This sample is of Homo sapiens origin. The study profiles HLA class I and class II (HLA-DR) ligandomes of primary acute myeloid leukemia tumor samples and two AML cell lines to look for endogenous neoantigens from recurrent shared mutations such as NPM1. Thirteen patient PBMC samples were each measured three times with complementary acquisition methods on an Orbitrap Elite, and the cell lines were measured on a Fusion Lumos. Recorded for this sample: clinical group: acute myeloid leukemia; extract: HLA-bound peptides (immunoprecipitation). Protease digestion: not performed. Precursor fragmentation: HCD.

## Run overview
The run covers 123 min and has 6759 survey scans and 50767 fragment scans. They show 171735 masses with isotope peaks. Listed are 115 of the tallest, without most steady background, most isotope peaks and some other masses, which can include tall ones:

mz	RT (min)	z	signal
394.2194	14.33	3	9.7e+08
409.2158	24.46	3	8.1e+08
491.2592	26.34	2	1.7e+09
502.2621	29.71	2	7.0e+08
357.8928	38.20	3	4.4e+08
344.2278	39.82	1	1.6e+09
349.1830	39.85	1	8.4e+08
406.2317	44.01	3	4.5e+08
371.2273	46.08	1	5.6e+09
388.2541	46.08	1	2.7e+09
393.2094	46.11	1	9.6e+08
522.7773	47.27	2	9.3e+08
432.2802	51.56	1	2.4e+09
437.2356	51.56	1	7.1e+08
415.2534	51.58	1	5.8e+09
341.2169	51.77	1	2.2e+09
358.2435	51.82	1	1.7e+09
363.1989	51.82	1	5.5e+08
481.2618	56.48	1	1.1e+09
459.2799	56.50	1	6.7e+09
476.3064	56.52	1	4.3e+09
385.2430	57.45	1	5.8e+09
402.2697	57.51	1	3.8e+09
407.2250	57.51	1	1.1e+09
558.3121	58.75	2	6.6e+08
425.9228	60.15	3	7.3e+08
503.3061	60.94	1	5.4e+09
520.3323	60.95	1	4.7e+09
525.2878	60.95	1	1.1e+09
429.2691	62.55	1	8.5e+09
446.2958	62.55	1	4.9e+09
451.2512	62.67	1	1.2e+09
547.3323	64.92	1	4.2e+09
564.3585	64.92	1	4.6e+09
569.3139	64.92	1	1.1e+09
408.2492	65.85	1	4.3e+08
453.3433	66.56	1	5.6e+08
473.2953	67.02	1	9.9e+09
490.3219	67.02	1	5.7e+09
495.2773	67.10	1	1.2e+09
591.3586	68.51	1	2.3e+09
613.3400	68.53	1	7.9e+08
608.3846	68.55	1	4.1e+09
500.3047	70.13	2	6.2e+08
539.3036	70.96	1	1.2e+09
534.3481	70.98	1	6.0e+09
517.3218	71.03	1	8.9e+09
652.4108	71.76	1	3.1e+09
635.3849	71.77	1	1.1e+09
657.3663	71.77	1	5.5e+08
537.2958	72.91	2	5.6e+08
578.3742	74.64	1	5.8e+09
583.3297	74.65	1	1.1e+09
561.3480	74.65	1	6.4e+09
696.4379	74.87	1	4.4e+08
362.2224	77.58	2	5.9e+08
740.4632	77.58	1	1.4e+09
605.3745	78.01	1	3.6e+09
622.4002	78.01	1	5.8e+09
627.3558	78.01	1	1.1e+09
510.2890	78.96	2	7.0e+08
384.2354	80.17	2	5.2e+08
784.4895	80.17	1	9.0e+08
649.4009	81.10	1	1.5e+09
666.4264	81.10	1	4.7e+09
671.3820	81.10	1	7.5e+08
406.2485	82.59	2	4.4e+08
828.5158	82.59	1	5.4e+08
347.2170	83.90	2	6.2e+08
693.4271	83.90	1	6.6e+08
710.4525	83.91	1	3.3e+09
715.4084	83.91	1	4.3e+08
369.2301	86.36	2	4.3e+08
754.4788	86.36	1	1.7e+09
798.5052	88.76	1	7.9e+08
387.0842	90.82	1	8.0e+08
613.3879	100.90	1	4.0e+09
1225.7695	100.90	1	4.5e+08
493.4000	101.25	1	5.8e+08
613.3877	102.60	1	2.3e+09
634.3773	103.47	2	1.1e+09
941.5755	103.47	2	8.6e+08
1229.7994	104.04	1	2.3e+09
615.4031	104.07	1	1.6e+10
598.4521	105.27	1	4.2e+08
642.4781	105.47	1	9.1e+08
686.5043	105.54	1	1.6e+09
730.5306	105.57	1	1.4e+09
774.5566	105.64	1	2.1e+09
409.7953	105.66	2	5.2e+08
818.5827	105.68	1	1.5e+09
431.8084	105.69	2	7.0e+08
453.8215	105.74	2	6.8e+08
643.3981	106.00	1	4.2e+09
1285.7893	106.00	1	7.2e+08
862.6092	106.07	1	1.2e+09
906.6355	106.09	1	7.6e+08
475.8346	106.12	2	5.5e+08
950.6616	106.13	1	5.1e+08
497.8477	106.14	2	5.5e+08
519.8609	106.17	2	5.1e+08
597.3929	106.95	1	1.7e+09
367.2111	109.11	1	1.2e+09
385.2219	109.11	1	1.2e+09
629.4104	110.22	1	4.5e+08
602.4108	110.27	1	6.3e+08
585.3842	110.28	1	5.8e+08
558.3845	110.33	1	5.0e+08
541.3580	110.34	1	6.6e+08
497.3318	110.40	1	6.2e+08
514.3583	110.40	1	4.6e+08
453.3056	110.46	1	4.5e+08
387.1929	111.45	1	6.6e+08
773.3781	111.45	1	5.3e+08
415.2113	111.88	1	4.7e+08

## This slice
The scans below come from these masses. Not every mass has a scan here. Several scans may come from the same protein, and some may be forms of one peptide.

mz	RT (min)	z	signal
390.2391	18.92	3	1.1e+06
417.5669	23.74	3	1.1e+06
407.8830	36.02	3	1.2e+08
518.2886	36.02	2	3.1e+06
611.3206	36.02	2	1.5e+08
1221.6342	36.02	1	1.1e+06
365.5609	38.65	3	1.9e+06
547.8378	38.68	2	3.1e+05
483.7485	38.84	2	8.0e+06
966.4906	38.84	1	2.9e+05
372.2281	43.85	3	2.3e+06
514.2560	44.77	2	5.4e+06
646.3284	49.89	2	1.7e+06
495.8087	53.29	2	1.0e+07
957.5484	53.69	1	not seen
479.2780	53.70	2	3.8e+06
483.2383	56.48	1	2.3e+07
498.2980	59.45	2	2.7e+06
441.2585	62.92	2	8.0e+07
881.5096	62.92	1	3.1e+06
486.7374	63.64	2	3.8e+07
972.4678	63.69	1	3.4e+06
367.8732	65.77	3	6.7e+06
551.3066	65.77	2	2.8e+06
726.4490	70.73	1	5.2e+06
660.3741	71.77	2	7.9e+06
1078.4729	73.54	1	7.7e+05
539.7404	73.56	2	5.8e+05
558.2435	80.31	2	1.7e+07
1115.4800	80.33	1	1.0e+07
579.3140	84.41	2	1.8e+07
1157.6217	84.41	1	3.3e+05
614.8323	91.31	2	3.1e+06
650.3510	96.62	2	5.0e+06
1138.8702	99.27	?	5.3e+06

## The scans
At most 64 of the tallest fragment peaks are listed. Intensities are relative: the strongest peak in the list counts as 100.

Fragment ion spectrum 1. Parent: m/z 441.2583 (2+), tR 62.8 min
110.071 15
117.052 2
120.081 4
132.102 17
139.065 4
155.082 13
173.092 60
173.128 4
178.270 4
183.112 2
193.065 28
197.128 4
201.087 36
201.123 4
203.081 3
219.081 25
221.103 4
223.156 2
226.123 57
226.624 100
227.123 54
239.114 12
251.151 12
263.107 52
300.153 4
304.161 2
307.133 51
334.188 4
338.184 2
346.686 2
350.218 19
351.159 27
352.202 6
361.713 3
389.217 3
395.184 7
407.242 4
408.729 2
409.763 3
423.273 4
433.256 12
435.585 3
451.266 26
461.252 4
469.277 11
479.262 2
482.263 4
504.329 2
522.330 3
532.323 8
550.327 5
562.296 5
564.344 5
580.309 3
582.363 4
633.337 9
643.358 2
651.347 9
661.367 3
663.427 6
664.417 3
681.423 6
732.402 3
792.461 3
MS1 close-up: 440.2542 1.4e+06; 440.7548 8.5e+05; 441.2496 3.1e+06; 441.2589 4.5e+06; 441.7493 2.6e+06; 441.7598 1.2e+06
Best hit: AEVLHTVL [99%]
From: Cytoplasmic tRNA 2-thiolation protein 1 (CTU1, Q7Z7A3)
Matched peaks: 173.092 -> a2, 201.087 -> b2, 451.266 -> y4-H2O, 350.218 -> int VLH, 132.102 -> y1, 110.071 -> immonium H, 469.277 -> y4, 633.337 -> b6-H2O, 651.347 -> b6, 681.423 -> y6, 663.427 -> y6-H2O, 582.363 -> y5, 300.153 -> b3, 732.402 -> b7-H2O, 792.461 -> y7-H2O, 338.184 -> int HTV, 479.262 -> int EVLH

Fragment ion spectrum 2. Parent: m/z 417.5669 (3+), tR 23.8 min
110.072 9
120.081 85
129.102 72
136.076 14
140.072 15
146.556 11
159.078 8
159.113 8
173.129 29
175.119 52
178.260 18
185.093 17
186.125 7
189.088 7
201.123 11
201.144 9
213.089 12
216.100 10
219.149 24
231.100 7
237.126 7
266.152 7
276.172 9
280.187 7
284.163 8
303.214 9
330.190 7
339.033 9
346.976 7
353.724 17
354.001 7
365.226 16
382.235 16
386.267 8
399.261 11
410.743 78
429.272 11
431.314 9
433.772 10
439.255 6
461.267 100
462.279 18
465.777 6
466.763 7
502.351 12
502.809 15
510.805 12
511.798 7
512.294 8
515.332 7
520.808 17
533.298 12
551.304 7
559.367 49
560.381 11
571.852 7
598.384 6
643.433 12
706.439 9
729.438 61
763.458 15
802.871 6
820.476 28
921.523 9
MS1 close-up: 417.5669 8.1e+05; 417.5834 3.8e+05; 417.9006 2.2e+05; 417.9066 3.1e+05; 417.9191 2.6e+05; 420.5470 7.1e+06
Best hit: ETVTGGFGAKKR [99%]
From: Coiled-coil domain-containing protein 86 (CCDC86, Q9H6F5)
Matched peaks: 461.267 -> y9++, 120.081 -> immonium F, 410.743 -> y8++, 175.119 -> y1, 559.367 -> y5, 173.129 -> int TV-CO, 820.476 -> y8, 353.724 -> y6++, 382.235 -> y7++, 763.458 -> y7, 502.351 -> y4, 510.805 -> y10++, 213.089 -> b2-H2O, 201.123 -> int TV, 216.100 -> int TGG, 921.523 -> y9, 706.439 -> y6, 431.314 -> y3, 303.214 -> y2, 159.078 -> int TG, 231.100 -> b2, 280.187 -> y5++

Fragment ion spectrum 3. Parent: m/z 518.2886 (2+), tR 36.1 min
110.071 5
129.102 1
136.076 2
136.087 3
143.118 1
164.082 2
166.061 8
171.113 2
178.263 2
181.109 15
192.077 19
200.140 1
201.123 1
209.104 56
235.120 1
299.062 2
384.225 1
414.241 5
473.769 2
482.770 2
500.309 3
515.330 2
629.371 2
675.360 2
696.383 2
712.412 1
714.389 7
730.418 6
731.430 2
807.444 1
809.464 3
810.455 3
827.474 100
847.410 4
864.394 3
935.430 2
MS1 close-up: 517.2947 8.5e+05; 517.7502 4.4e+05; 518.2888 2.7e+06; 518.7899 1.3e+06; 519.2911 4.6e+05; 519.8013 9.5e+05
Best hit: AHPTNVQRL [99%]
From: Catenin beta-1 (CTNNB1, P35222)
Matched peaks: 827.474 -> y7, 209.104 -> b2, 181.109 -> a2, 730.418 -> y6, 414.241 -> y7++, 110.071 -> immonium H, 809.464 -> y7-H2O, 629.371 -> y5, 482.770 -> y8++, 696.383 -> int PTNVQR, 473.769 -> y8-H2O++, 515.330 -> y4, 235.120 -> int HP, 712.412 -> y6-H2O

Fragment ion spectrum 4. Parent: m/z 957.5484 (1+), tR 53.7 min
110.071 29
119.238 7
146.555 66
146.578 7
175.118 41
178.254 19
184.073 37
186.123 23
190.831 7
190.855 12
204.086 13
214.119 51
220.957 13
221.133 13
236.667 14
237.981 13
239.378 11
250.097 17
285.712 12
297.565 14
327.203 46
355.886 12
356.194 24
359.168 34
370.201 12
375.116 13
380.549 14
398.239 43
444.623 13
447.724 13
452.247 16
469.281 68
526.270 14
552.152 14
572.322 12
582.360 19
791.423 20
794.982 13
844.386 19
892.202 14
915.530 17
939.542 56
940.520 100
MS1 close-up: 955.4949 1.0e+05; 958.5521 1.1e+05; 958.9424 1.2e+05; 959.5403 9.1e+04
Best hit: NVIAALNSR [99%]
From: ER membrane protein complex subunit 1 (EMC1, Q8N766)
Matched peaks: 940.520 -> prec-NH3, 469.281 -> b5, 939.542 -> prec-H2O, 214.119 -> b2, 327.203 -> b3, 398.239 -> b4, 175.118 -> y1, 186.123 -> a2, 582.360 -> b6, 452.247 -> b5-NH3

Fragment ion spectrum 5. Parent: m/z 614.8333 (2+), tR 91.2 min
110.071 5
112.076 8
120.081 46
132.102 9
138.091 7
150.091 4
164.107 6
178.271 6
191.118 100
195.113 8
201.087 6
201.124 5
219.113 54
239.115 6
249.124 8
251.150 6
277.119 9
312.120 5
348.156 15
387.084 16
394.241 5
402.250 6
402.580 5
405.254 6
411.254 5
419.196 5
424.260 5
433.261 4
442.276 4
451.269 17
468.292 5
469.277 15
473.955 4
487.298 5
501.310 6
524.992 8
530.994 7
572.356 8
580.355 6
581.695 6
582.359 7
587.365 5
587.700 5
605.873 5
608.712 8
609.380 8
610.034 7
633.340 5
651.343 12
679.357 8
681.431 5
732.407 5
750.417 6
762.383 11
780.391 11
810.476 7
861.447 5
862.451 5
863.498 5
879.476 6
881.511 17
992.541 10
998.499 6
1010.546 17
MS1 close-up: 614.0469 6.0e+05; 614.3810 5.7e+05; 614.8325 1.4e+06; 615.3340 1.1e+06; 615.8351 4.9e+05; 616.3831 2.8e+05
Relative to scan 1, this peptide measures about 347.15 Da heavier. The peaks in common include scan 1's y1, y4, y5 and y6. Shifted by that mass: that scan's b6 to 998.499 (b9 here).
Best hit: AFEAEVLHTVL [99%]
From: Cytoplasmic tRNA 2-thiolation protein 1 (CTU1, Q7Z7A3)
Matched peaks: 191.118 -> a2, 219.113 -> b2, 120.081 -> immonium F, 1010.546 -> y9, 881.511 -> y8, 451.269 -> y4-H2O, 469.277 -> y4, 348.156 -> b3, 992.541 -> y9-H2O, 277.119 -> int FE, 132.102 -> y1, 249.124 -> int FE-CO, 582.359 -> y5, 810.476 -> y7, 251.150 -> int LH, 239.115 -> int HT, 201.087 -> int EA, 998.499 -> b9, 110.071 -> immonium H, 201.124 -> int TV, 863.498 -> y8-H2O, 419.196 -> b4, 681.431 -> y6

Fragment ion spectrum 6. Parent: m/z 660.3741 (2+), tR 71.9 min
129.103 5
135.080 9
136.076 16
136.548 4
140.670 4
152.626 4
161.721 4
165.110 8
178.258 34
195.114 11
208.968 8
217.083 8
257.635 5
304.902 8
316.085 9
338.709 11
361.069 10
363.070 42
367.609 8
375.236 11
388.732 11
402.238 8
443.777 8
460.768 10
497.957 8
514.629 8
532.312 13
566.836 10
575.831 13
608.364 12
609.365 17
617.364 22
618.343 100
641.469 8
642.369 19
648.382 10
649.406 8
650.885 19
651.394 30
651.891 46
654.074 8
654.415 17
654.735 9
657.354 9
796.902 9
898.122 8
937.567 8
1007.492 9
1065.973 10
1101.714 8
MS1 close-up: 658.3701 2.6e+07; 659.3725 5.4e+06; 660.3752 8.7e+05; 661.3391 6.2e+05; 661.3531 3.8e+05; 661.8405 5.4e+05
Best hit: no confident match

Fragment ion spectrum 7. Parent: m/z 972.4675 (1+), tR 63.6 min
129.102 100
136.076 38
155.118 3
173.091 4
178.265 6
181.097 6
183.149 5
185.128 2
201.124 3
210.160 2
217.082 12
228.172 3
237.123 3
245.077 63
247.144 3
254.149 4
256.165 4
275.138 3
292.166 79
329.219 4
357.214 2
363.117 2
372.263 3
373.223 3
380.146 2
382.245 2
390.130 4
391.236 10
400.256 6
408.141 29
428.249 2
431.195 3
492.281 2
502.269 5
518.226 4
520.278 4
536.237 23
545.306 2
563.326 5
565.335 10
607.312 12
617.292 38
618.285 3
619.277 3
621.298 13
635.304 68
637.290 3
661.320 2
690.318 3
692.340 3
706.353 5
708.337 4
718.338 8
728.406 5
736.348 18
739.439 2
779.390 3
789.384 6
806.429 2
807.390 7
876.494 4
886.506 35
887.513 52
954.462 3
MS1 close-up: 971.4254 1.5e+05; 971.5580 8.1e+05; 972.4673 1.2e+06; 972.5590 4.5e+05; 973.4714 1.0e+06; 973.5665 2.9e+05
Best hit: DEYKVTAF [99%]
From: ER membrane protein complex subunit 1 (EMC1, Q8N766)
Matched peaks: 292.166 -> int YK, 635.304 -> b5, 245.077 -> b2, 617.292 -> b5-H2O, 136.076 -> immonium Y, 408.141 -> b3, 536.237 -> b4, 736.348 -> b6, 607.312 -> a5, 217.082 -> a2, 565.335 -> y5, 391.236 -> int YKV, 718.338 -> b6-H2O, 807.390 -> b7, 789.384 -> b7-H2O, 400.256 -> int KVTA, 520.278 -> int EYKV, 518.226 -> b4-H2O, 329.219 -> int KVT, 173.091 -> int TA, 237.123 -> y2, 228.172 -> int KV, 954.462 -> prec-H2O, 201.124 -> int VT, 779.390 -> a7, 492.281 -> int YKVT, 380.146 -> a3

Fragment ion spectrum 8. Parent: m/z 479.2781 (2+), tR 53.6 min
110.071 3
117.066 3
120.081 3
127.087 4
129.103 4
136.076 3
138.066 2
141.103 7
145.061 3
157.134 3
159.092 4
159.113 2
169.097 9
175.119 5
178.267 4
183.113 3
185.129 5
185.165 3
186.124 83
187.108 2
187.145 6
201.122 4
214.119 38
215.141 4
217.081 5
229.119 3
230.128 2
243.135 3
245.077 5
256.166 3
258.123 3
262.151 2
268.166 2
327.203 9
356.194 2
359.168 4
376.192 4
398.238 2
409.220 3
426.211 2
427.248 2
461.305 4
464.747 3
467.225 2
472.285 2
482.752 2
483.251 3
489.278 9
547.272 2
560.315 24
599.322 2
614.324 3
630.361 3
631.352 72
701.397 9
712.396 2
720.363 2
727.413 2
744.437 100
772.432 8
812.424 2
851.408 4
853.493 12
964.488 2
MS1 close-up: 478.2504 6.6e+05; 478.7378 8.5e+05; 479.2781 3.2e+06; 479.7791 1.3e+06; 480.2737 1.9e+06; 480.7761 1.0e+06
Same neutral mass as scan 4, at another charge and at about the same time. The peaks in common include that scan's b2, b3, b4 and y1.
Best hit: NVIAALNSR [99%]
From: ER membrane protein complex subunit 1 (EMC1, Q8N766)
Matched peaks: 744.437 -> y7, 186.124 -> a2, 631.352 -> y6, 214.119 -> b2, 560.315 -> y5, 489.278 -> y4, 327.203 -> b3, 175.119 -> y1, 185.129 -> int IA, 376.192 -> y3, 359.168 -> y3-NH3, 157.134 -> int IA-CO, 256.166 -> int IAA, 614.324 -> y6-NH3, 727.413 -> y7-NH3, 262.151 -> y2, 398.238 -> b4

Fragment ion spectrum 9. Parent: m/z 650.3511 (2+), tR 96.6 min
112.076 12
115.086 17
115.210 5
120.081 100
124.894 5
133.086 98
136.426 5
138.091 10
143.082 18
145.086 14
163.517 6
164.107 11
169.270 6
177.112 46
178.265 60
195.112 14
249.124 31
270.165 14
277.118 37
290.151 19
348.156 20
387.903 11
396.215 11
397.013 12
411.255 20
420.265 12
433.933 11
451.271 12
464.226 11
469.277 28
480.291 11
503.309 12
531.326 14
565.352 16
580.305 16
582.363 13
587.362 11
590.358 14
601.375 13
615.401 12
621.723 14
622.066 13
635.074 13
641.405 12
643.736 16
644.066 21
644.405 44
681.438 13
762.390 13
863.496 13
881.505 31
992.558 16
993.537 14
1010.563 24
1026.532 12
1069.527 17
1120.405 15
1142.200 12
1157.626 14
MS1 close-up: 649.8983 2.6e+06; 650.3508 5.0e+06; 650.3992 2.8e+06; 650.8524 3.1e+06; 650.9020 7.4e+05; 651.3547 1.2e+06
Relative to scan 5, this peptide measures about 71.04 Da heavier. Shared peaks include that scan's y4, y5, y6, y8 and y9. Moved by the same mass: scan 5's b2 to 290.151 (b3 here), b9 to 1069.527 (b10 here).
Best hit: AAFEAEVLHTVL [99%]
From: Cytoplasmic tRNA 2-thiolation protein 1 (CTU1, Q7Z7A3)
Matched peaks: 120.081 -> immonium F, 881.505 -> y8, 469.277 -> y4, 1010.563 -> y9, 348.156 -> int AFE, 290.151 -> b3, 143.082 -> b2, 1069.527 -> b10, 115.086 -> a2, 992.558 -> y9-H2O, 1157.626 -> y10, 582.363 -> y5, 681.438 -> y6, 863.496 -> y8-H2O, 451.271 -> y4-H2O

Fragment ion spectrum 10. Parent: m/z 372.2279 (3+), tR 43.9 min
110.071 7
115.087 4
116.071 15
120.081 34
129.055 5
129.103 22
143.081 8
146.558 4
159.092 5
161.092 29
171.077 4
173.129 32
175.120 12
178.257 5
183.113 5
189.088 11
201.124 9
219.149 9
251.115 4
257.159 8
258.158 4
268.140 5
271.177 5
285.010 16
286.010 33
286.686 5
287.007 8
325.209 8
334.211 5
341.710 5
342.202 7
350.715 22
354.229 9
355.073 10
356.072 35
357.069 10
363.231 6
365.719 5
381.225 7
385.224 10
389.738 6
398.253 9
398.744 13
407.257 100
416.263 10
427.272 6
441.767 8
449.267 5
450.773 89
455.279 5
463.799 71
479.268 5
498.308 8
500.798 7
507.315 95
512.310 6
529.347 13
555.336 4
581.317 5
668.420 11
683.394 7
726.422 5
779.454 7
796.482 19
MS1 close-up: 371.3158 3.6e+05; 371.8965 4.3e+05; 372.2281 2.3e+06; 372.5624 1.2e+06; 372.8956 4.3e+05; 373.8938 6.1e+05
Best hit: TSIQRIQRL [99%]
From: E3 ubiquitin-protein ligase UBR4 (UBR4, Q5T4S7)
Matched peaks: 407.257 -> y6++, 507.315 -> y8++, 463.799 -> y7++, 173.129 -> int SI-CO, 161.092 -> a2, 796.482 -> y6-NH3, 529.347 -> y4, 398.744 -> y6-NH3++, 668.420 -> y5-NH3, 189.088 -> b2, 416.263 -> y3, 201.124 -> int SI, 398.253 -> y3-H2O, 498.308 -> y8-H2O++, 183.113 -> int SI-H2O, 271.177 -> y2-NH3, 171.077 -> b2-H2O

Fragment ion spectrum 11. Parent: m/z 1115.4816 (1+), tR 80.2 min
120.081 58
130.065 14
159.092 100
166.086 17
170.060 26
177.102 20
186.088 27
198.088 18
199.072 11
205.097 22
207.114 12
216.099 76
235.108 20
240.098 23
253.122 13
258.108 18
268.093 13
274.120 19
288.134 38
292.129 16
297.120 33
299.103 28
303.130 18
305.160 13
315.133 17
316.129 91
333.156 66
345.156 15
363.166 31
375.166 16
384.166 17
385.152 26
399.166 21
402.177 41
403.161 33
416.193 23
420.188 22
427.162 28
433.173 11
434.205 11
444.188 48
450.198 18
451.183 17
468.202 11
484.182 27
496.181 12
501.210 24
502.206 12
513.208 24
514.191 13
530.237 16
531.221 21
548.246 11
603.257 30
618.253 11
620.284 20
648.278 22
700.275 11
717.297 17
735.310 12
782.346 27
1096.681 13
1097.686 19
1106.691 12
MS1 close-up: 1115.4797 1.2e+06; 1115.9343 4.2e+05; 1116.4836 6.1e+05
Best hit: WEQGFSQSF [99%]
From: Catenin beta-1 (CTNNB1, P35222)
Matched peaks: 159.092 -> immonium W, 316.129 -> b2, 333.156 -> int QGF, 120.081 -> immonium F, 444.188 -> b3, 288.134 -> a2, 363.166 -> y3-H2O, 484.182 -> b4-NH3, 782.346 -> y7-H2O, 501.210 -> b4, 416.193 -> a3, 648.278 -> b5, 420.188 -> int QGFS, 235.108 -> y2-H2O, 620.284 -> a5, 274.120 -> int GFS-H2O, 303.130 -> int SQS, 450.198 -> y4-H2O, 166.086 -> y1, 451.183 -> y4-NH3, 717.297 -> b6-H2O, 292.129 -> int GFS, 253.122 -> y2, 735.310 -> b6

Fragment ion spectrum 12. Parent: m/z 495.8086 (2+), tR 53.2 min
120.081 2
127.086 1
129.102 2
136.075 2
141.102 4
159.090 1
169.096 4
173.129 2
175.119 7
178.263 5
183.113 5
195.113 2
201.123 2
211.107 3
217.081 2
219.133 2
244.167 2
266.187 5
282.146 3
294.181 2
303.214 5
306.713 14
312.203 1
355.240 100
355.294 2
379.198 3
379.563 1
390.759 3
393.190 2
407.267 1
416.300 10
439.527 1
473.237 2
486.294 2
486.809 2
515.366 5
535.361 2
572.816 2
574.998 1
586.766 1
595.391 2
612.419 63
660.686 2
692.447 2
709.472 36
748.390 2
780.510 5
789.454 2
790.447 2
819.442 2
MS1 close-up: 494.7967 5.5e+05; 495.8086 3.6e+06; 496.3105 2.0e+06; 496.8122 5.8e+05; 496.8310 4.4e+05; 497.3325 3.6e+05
Best hit: (pyro)-QVAPPVLKR [99%]
From: ER membrane protein complex subunit 1 (EMC1, Q8N766)
Matched peaks: 355.240 -> y6++, 612.419 -> y5, 709.472 -> y6, 306.713 -> y5++, 416.300 -> y3, 175.119 -> y1, 183.113 -> a2, 303.214 -> y2, 515.366 -> y4, 780.510 -> y7, 169.096 -> int AP, 141.102 -> int AP-CO, 379.198 -> b4, 282.146 -> b3, 211.107 -> b2, 390.759 -> y7++, 294.181 -> int PPV, 692.447 -> y6-NH3, 595.391 -> y5-NH3, 535.361 -> int PPVLK, 195.113 -> int PP, 407.267 -> int PPVL

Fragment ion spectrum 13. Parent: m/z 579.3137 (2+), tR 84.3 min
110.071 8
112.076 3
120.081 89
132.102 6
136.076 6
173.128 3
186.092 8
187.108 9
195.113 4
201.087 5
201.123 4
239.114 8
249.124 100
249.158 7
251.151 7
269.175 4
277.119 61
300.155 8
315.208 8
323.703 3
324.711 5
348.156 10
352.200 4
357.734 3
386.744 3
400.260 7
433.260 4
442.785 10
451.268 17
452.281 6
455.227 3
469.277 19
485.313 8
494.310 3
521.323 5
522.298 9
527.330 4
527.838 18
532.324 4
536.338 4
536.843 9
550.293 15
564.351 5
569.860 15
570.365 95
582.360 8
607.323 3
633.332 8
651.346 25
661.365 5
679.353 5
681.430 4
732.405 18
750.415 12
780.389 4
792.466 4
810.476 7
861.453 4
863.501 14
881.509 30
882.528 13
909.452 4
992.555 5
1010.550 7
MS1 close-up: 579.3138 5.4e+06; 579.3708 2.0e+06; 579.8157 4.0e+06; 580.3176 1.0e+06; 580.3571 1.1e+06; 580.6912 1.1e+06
Compared with scan 5, this peptide measures about 71.04 Da lighter. The peaks in common include that scan's y1, y4, y5, y6, y7, y8 and y9. Moved by the same mass: scan 5's b3 to 277.119 (b2 here), b4 to 348.156 (b3 here).
Best hit: FEAEVLHTVL [99%]
From: Cytoplasmic tRNA 2-thiolation protein 1 (CTU1, Q7Z7A3)
Matched peaks: 249.124 -> a2, 120.081 -> immonium F, 277.119 -> b2, 881.509 -> y8, 469.277 -> y4, 451.268 -> y4-H2O, 863.501 -> y8-H2O, 348.156 -> b3, 110.071 -> immonium H, 239.114 -> int HT, 300.155 -> int AEV, 582.360 -> y5, 251.151 -> int LH, 1010.550 -> y9, 810.476 -> y7, 132.102 -> y1, 201.087 -> int EA, 564.351 -> y5-H2O, 681.430 -> y6, 792.466 -> y7-H2O, 201.123 -> int TV, 352.200 -> int LHT, 909.452 -> b8-H2O, 173.128 -> int TV-CO, 455.227 -> b8-H2O++

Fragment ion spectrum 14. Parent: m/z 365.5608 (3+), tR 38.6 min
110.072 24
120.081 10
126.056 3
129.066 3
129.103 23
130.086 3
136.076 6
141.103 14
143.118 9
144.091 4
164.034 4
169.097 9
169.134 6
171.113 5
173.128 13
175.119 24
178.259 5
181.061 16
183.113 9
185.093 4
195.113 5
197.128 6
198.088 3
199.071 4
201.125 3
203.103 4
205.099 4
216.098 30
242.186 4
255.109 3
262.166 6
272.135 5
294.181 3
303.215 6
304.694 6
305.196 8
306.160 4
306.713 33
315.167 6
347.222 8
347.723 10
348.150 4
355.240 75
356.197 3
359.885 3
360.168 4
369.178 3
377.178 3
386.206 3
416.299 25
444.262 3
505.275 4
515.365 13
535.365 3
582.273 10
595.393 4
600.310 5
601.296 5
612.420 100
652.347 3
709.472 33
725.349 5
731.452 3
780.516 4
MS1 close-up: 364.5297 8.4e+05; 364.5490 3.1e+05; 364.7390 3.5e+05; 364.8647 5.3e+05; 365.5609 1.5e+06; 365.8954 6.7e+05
Compared with scan 12, the neutral mass is about 104.06 Da heavier. The peaks in common include that scan's y2, y3, y4, y5, y5++, y6, y6++ and y7. Moved by the same mass: scan 12's b2 to 315.167 (b3 here), b3 to 386.206 (b4 here).
Best hit: SQVAPPVLKR [99%]
From: ER membrane protein complex subunit 1 (EMC1, Q8N766)
Matched peaks: 612.420 -> y5, 355.240 -> y6++, 709.472 -> y6, 306.713 -> y5++, 216.098 -> b2, 416.299 -> y3, 175.119 -> y1, 141.103 -> int AP-CO, 515.365 -> y4, 143.118 -> int VA-CO, 169.097 -> int AP, 303.215 -> y2, 169.134 -> int PV-CO, 197.128 -> int PV, 315.167 -> b3, 171.113 -> int VA, 195.113 -> int PP, 199.071 -> b2-NH3, 595.393 -> y5-NH3, 242.186 -> int LK, 780.516 -> y7, 359.885 -> prec-NH3+++, 198.088 -> b2-H2O, 535.365 -> int PPVLK, 369.178 -> b4-NH3, 294.181 -> int PPV, 386.206 -> b4

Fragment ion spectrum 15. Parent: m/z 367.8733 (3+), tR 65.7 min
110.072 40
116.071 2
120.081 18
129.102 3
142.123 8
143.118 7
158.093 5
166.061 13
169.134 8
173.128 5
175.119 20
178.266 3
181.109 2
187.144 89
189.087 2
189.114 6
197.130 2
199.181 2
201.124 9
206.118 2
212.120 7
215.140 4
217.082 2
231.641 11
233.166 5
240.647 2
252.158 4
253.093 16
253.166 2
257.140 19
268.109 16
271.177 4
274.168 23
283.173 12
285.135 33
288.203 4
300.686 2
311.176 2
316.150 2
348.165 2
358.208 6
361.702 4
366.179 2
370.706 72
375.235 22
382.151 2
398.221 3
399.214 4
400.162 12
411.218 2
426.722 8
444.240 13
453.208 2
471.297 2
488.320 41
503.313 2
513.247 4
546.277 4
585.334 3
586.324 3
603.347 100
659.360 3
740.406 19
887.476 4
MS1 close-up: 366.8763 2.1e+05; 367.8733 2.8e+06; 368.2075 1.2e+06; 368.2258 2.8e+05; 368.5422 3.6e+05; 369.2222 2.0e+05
Best hit: TIFHDISLR [99%]
From: Small ribosomal subunit protein uS5m (MRPS5, P82675)
Matched peaks: 603.347 -> y5, 187.144 -> a2, 370.706 -> y6++, 488.320 -> y4, 110.072 -> immonium H, 285.135 -> int FH, 375.235 -> y3, 175.119 -> y1, 257.140 -> int FH-CO, 740.406 -> y6, 120.081 -> immonium F, 253.093 -> int HD, 444.240 -> y7++, 400.162 -> int FHD, 201.124 -> int IS, 358.208 -> y3-NH3, 158.093 -> y1-NH3, 173.128 -> int IS-CO, 288.203 -> y2, 215.140 -> b2, 887.476 -> y7, 271.177 -> y2-NH3, 361.702 -> y6-H2O++, 513.247 -> int IFHD, 398.221 -> int IFH, 586.324 -> y5-NH3, 585.334 -> y5-H2O, 366.179 -> int HDI, 316.150 -> int DIS, 197.130 -> b2-H2O, 453.208 -> int HDIS, 471.297 -> y4-NH3

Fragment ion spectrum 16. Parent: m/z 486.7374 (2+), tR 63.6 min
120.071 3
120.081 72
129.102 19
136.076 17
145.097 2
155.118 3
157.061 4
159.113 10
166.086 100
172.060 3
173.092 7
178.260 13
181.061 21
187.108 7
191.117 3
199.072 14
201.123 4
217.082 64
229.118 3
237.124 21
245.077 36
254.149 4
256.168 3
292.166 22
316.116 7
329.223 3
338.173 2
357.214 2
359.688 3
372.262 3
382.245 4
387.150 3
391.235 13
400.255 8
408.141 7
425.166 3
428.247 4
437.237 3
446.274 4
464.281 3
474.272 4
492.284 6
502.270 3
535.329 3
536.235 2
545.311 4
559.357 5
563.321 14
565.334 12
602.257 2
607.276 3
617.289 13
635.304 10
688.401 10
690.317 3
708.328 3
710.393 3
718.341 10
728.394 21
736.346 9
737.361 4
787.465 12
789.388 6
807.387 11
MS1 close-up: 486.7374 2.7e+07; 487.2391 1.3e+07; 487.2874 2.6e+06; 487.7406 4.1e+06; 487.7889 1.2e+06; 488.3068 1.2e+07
The same neutral mass as scan 7, in a different charge state and at about the same time. Recurring here: scan 7's b2, b3, b4, b5, b6, b7, y2 and y5.
Best hit: DEYKVTAF [99%]
From: ER membrane protein complex subunit 1 (EMC1, Q8N766)
Matched peaks: 166.086 -> y1, 120.081 -> immonium F, 217.082 -> a2, 245.077 -> b2, 292.166 -> int YK, 728.394 -> y6, 237.124 -> y2, 136.076 -> immonium Y, 391.235 -> int YKV, 617.289 -> b5-H2O, 565.334 -> y5, 807.387 -> b7, 635.304 -> b5, 718.341 -> b6-H2O, 736.346 -> b6, 400.255 -> int KVTA, 408.141 -> b3, 173.092 -> int TA, 492.284 -> int YKVT, 789.388 -> b7-H2O, 201.123 -> int VT, 710.393 -> y6-H2O, 437.237 -> y4, 338.173 -> y3, 536.235 -> b4, 145.097 -> int TA-CO

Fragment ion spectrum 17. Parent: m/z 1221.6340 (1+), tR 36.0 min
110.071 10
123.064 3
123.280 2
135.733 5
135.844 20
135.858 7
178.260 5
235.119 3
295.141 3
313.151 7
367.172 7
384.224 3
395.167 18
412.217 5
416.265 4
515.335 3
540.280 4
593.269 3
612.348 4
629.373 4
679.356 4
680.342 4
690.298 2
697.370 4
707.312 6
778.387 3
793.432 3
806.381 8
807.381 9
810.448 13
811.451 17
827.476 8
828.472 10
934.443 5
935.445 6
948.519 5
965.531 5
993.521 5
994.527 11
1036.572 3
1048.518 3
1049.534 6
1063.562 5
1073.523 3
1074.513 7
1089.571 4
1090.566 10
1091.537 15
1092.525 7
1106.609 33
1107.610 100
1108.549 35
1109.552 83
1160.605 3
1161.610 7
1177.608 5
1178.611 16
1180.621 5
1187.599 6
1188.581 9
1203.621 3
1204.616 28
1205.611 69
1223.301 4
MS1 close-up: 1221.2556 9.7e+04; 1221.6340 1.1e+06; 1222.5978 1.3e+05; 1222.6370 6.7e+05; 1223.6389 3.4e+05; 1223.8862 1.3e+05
Against scan 3, the neutral mass is about 186.06 Da heavier. Shared peaks include that scan's y4, y5 and y7. Shifted by that mass: that scan's b2 to 395.167 (b4 here).
Best hit: DAAHPTNVQRL [99%]
From: Catenin beta-1 (CTNNB1, P35222)
Matched peaks: 1106.609 -> y10, 1204.616 -> prec-NH3, 395.167 -> b4, 810.448 -> y7-NH3, 110.071 -> immonium H, 806.381 -> b8, 827.476 -> y7, 313.151 -> int PTN, 367.172 -> a4, 707.312 -> b7, 412.217 -> int PTNV, 934.443 -> b9, 1089.571 -> y10-NH3, 540.280 -> int PTNVQ, 612.348 -> y5-NH3, 416.265 -> y3, 629.373 -> y5, 778.387 -> a8, 1203.621 -> prec-H2O, 593.269 -> b6, 515.335 -> y4, 1073.523 -> b10-NH3, 295.141 -> int PTN-H2O

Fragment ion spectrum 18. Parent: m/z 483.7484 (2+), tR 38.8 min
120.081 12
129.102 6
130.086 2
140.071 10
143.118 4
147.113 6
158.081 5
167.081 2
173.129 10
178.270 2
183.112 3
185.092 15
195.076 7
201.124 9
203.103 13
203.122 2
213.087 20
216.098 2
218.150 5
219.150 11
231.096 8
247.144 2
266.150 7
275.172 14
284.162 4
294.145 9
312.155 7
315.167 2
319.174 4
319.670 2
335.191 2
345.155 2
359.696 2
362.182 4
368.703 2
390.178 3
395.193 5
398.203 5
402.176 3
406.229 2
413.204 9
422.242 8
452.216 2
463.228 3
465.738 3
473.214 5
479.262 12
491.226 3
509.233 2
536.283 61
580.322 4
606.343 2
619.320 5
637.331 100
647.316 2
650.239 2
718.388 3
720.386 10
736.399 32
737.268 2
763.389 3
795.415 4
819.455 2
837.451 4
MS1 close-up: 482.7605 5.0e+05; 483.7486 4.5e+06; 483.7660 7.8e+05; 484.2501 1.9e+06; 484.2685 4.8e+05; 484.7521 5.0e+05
Against scan 2, the neutral mass is about 284.20 Da lighter. Recurring here: that scan's b2. Shifted by that mass: that scan's y3 to 147.113 (y1 here), y4 to 218.150 (y2 here), y5 to 275.172 (y3 here), y6 to 422.242 (y4 here), y7 to 479.262 (y5 here).
Best hit: ETVTGGFGAK [99%]
From: Coiled-coil domain-containing protein 86 (CCDC86, Q9H6F5)
Matched peaks: 637.331 -> y7, 536.283 -> y6, 736.399 -> y8, 213.087 -> b2-H2O, 275.172 -> y3, 203.103 -> a2, 120.081 -> immonium F, 479.262 -> y5, 413.204 -> b4-H2O, 201.124 -> y2-NH3, 231.096 -> b2, 422.242 -> y4, 312.155 -> b3-H2O, 129.102 -> y1-H2O, 147.113 -> y1, 218.150 -> y2, 619.320 -> y7-H2O, 837.451 -> y9, 718.388 -> y8-H2O, 130.086 -> y1-NH3, 216.098 -> int TGG, 368.703 -> y8++, 315.167 -> int VTGG, 359.696 -> y8-H2O++

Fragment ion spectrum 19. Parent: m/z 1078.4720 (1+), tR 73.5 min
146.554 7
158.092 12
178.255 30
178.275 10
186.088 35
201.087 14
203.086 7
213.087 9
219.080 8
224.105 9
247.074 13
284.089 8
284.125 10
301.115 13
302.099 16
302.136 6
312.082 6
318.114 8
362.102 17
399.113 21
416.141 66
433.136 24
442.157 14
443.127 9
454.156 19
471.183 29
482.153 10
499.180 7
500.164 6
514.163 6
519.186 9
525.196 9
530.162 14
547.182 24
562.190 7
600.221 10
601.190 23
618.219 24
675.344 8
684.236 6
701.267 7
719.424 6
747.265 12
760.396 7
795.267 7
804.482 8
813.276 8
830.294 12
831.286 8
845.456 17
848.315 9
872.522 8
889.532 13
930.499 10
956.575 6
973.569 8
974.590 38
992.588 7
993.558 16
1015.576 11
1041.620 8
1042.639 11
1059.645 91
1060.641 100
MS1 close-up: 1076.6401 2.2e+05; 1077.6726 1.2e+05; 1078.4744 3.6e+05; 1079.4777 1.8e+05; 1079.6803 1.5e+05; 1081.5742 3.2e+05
Best hit: NADDMAETVL [99%]
From: Cytoplasmic tRNA 2-thiolation protein 1 (CTU1, Q7Z7A3)
Matched peaks: 416.141 -> b4, 186.088 -> b2, 618.219 -> b6, 547.182 -> b5, 601.190 -> b6-NH3, 362.102 -> int DDM, 302.099 -> int ADD, 530.162 -> b5-NH3, 301.115 -> b3, 158.092 -> a2, 747.265 -> b7, 830.294 -> b8-H2O, 284.125 -> int AET-H2O, 848.315 -> b8, 519.186 -> a5, 318.114 -> int DMA, 831.286 -> b8-NH3, 302.136 -> int AET

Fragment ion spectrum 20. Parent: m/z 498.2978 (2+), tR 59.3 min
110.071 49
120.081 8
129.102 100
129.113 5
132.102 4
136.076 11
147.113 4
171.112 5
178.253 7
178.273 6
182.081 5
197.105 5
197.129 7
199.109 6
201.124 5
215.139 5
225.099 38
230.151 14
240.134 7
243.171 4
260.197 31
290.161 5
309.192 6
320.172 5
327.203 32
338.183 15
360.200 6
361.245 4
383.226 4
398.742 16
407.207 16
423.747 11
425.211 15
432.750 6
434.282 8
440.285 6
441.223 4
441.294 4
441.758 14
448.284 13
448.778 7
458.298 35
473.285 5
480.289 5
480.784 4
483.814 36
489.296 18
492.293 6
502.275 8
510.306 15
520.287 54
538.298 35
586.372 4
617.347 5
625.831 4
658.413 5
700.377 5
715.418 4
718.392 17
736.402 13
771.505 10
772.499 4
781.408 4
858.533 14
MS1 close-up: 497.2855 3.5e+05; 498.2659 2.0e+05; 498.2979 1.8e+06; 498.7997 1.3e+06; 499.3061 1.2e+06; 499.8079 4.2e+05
Best hit: HSISIPTKL [99%]
From: Centrosome-associated protein 350 (CEP350, Q5VT06)
Matched peaks: 520.287 -> b5-H2O, 110.071 -> immonium H, 225.099 -> b2, 458.298 -> y4, 538.298 -> b5, 327.203 -> int PTK, 260.197 -> y2, 489.296 -> prec-H2O++, 718.392 -> b7-H2O, 407.207 -> b4-H2O, 338.183 -> b3, 510.306 -> a5, 425.211 -> b4, 858.533 -> y8, 230.151 -> int TK, 736.402 -> b7, 423.747 -> b8-H2O++, 771.505 -> y7, 199.109 -> int PT, 440.285 -> y4-H2O, 432.750 -> b8++, 309.192 -> int PTK-H2O, 201.124 -> int SI, 658.413 -> y6, 171.112 -> int PT-CO, 197.105 -> a2, 320.172 -> b3-H2O, 617.347 -> b6-H2O, 361.245 -> y3, 243.171 -> y2-NH3, 132.102 -> y1

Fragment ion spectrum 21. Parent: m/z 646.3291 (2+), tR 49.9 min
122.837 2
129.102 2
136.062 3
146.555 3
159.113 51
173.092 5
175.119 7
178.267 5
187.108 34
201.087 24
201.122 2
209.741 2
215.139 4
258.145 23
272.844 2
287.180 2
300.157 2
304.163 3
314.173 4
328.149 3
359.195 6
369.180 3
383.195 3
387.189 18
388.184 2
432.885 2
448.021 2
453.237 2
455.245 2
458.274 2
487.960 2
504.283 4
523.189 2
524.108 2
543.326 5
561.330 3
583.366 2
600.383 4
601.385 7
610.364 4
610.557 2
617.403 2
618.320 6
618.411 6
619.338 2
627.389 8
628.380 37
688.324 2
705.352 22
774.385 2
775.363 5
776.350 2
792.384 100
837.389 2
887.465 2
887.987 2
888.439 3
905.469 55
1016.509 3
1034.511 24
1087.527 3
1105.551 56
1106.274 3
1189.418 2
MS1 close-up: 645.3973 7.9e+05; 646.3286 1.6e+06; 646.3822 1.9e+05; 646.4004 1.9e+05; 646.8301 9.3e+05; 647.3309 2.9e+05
Best hit: SVAEISSNSLER [99%]
From: E3 ubiquitin-protein ligase UBR4 (UBR4, Q5T4S7)
Matched peaks: 792.384 -> y7, 1105.551 -> y10, 905.469 -> y8, 159.113 -> a2, 187.108 -> b2, 1034.511 -> y9, 201.087 -> int AE, 258.145 -> b3, 705.352 -> y6, 387.189 -> b4, 175.119 -> y1, 359.195 -> a4, 618.320 -> y5, 173.092 -> int AE-CO, 775.363 -> y7-NH3, 314.173 -> int AEI, 369.180 -> b4-H2O, 304.163 -> y2, 1016.509 -> y9-H2O, 888.439 -> y8-NH3, 201.122 -> int IS, 300.157 -> int VAE, 388.184 -> y7-NH3++, 453.237 -> y8++, 688.324 -> y6-NH3, 887.465 -> y8-H2O

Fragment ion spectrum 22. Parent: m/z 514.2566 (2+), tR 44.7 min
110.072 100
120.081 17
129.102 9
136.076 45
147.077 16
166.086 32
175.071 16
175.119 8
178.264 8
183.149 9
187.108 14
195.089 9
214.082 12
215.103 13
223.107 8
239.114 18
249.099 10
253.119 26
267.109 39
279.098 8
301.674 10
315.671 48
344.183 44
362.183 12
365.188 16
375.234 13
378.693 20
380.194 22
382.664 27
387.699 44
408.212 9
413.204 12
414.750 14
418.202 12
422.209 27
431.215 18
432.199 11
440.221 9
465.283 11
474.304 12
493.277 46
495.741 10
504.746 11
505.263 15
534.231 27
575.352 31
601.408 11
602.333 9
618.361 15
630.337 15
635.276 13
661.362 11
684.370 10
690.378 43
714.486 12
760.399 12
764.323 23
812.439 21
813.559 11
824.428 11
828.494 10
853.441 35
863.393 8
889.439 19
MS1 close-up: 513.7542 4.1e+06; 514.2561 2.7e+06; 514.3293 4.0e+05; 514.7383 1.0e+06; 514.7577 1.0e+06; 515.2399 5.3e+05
Best hit: SSYDTVISR [99%]
From: Low-density lipoprotein receptor (LDLR, P01130)
Matched peaks: 136.076 -> immonium Y, 690.378 -> y6, 853.441 -> y7, 575.352 -> y5, 175.071 -> b2, 147.077 -> a2, 375.234 -> y3, 474.304 -> y4, 175.119 -> y1

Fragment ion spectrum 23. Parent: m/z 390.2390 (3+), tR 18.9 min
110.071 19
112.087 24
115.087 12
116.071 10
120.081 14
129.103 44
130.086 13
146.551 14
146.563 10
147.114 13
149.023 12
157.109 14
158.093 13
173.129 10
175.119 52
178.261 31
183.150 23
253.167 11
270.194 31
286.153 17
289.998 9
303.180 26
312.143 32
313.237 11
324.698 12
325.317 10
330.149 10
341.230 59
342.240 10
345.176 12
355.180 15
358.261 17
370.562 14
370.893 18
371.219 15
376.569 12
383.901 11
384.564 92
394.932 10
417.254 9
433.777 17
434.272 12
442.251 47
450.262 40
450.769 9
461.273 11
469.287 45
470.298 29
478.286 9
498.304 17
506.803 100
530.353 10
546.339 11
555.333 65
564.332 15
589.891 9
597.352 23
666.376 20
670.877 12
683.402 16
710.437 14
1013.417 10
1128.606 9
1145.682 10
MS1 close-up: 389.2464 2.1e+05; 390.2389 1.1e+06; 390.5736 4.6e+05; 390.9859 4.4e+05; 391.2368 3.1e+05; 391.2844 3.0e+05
Best hit: RLAQQLRQR [99%]
From: Vacuolar protein sorting-associated protein 51 homolog (VPS51, Q9UID3)
Matched peaks: 506.803 -> y8++, 384.564 -> prec-NH3+++, 555.333 -> y4-NH3, 341.230 -> b3, 175.119 -> y1, 442.251 -> y3-NH3, 469.287 -> b4, 450.262 -> y7++, 270.194 -> b2, 303.180 -> y2, 112.087 -> immonium R-NH3, 597.352 -> b5, 286.153 -> y2-NH3, 433.777 -> b7++, 683.402 -> y5-NH3, 157.109 -> y1-H2O, 710.437 -> b6, 158.093 -> y1-NH3, 313.237 -> a3, 253.167 -> b2-NH3

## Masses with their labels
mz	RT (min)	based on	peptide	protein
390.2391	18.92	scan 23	RLAQQLRQR	VPS51
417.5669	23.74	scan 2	ETVTGGFGAKKR	CCDC86
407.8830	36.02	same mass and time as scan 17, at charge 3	DAAHPTNVQRL	CTNNB1
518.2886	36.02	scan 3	AHPTNVQRL	CTNNB1
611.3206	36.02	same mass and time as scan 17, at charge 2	DAAHPTNVQRL	CTNNB1
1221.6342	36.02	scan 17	DAAHPTNVQRL	CTNNB1
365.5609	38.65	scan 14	SQVAPPVLKR	EMC1
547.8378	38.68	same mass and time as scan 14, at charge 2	SQVAPPVLKR	EMC1
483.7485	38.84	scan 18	ETVTGGFGAK	CCDC86
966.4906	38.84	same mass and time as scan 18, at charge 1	ETVTGGFGAK	CCDC86
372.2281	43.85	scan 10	TSIQRIQRL	UBR4
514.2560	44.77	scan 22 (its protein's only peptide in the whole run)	SSYDTVISR	LDLR (rests on one peptide)
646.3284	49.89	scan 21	SVAEISSNSLER	UBR4
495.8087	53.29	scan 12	(pyro)-QVAPPVLKR	EMC1
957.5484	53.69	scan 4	NVIAALNSR	EMC1
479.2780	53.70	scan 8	NVIAALNSR	EMC1
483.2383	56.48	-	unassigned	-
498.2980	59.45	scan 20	HSISIPTKL	CEP350
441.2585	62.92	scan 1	AEVLHTVL	CTU1
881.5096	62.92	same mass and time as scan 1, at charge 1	AEVLHTVL	CTU1
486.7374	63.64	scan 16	DEYKVTAF	EMC1
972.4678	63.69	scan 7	DEYKVTAF	EMC1
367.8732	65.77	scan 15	TIFHDISLR	MRPS5
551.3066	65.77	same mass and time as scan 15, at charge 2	TIFHDISLR	MRPS5
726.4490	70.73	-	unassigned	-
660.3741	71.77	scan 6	unassigned	-
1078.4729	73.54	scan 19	NADDMAETVL	CTU1
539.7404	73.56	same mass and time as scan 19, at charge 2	NADDMAETVL	CTU1
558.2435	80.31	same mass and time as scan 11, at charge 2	WEQGFSQSF	CTNNB1
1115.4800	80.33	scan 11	WEQGFSQSF	CTNNB1
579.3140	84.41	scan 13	FEAEVLHTVL	CTU1
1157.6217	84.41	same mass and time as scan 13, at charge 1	FEAEVLHTVL	CTU1
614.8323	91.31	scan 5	AFEAEVLHTVL	CTU1
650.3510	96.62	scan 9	AAFEAEVLHTVL	CTU1
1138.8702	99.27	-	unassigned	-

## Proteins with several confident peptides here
- Scans 1, 5, 9, 13 and 19: 5 peptides of Cytoplasmic tRNA 2-thiolation protein 1 (CTU1, Q7Z7A3). These scans cover residues 32-43 and 172-181 of its 348 residues.
- Scans 2 and 18: 2 peptides of Coiled-coil domain-containing protein 86 (CCDC86, Q9H6F5). These scans cover residues 203-214 of its 360 residues.
- Scans 3, 11 and 17: 3 peptides of Catenin beta-1 (CTNNB1, P35222). These scans cover residues 66-74 and 115-125 of its 781 residues.
- Scans 4, 7, 8, 12, 14 and 16: 4 peptides of ER membrane protein complex subunit 1 (EMC1, Q8N766). These scans cover residues 61-69, 612-621 and 645-652 of its 993 residues.
- Scans 10 and 21: 2 peptides of E3 ubiquitin-protein ligase UBR4 (UBR4, Q5T4S7). These scans cover residues 516-524 and 1325-1336 of its 5183 residues.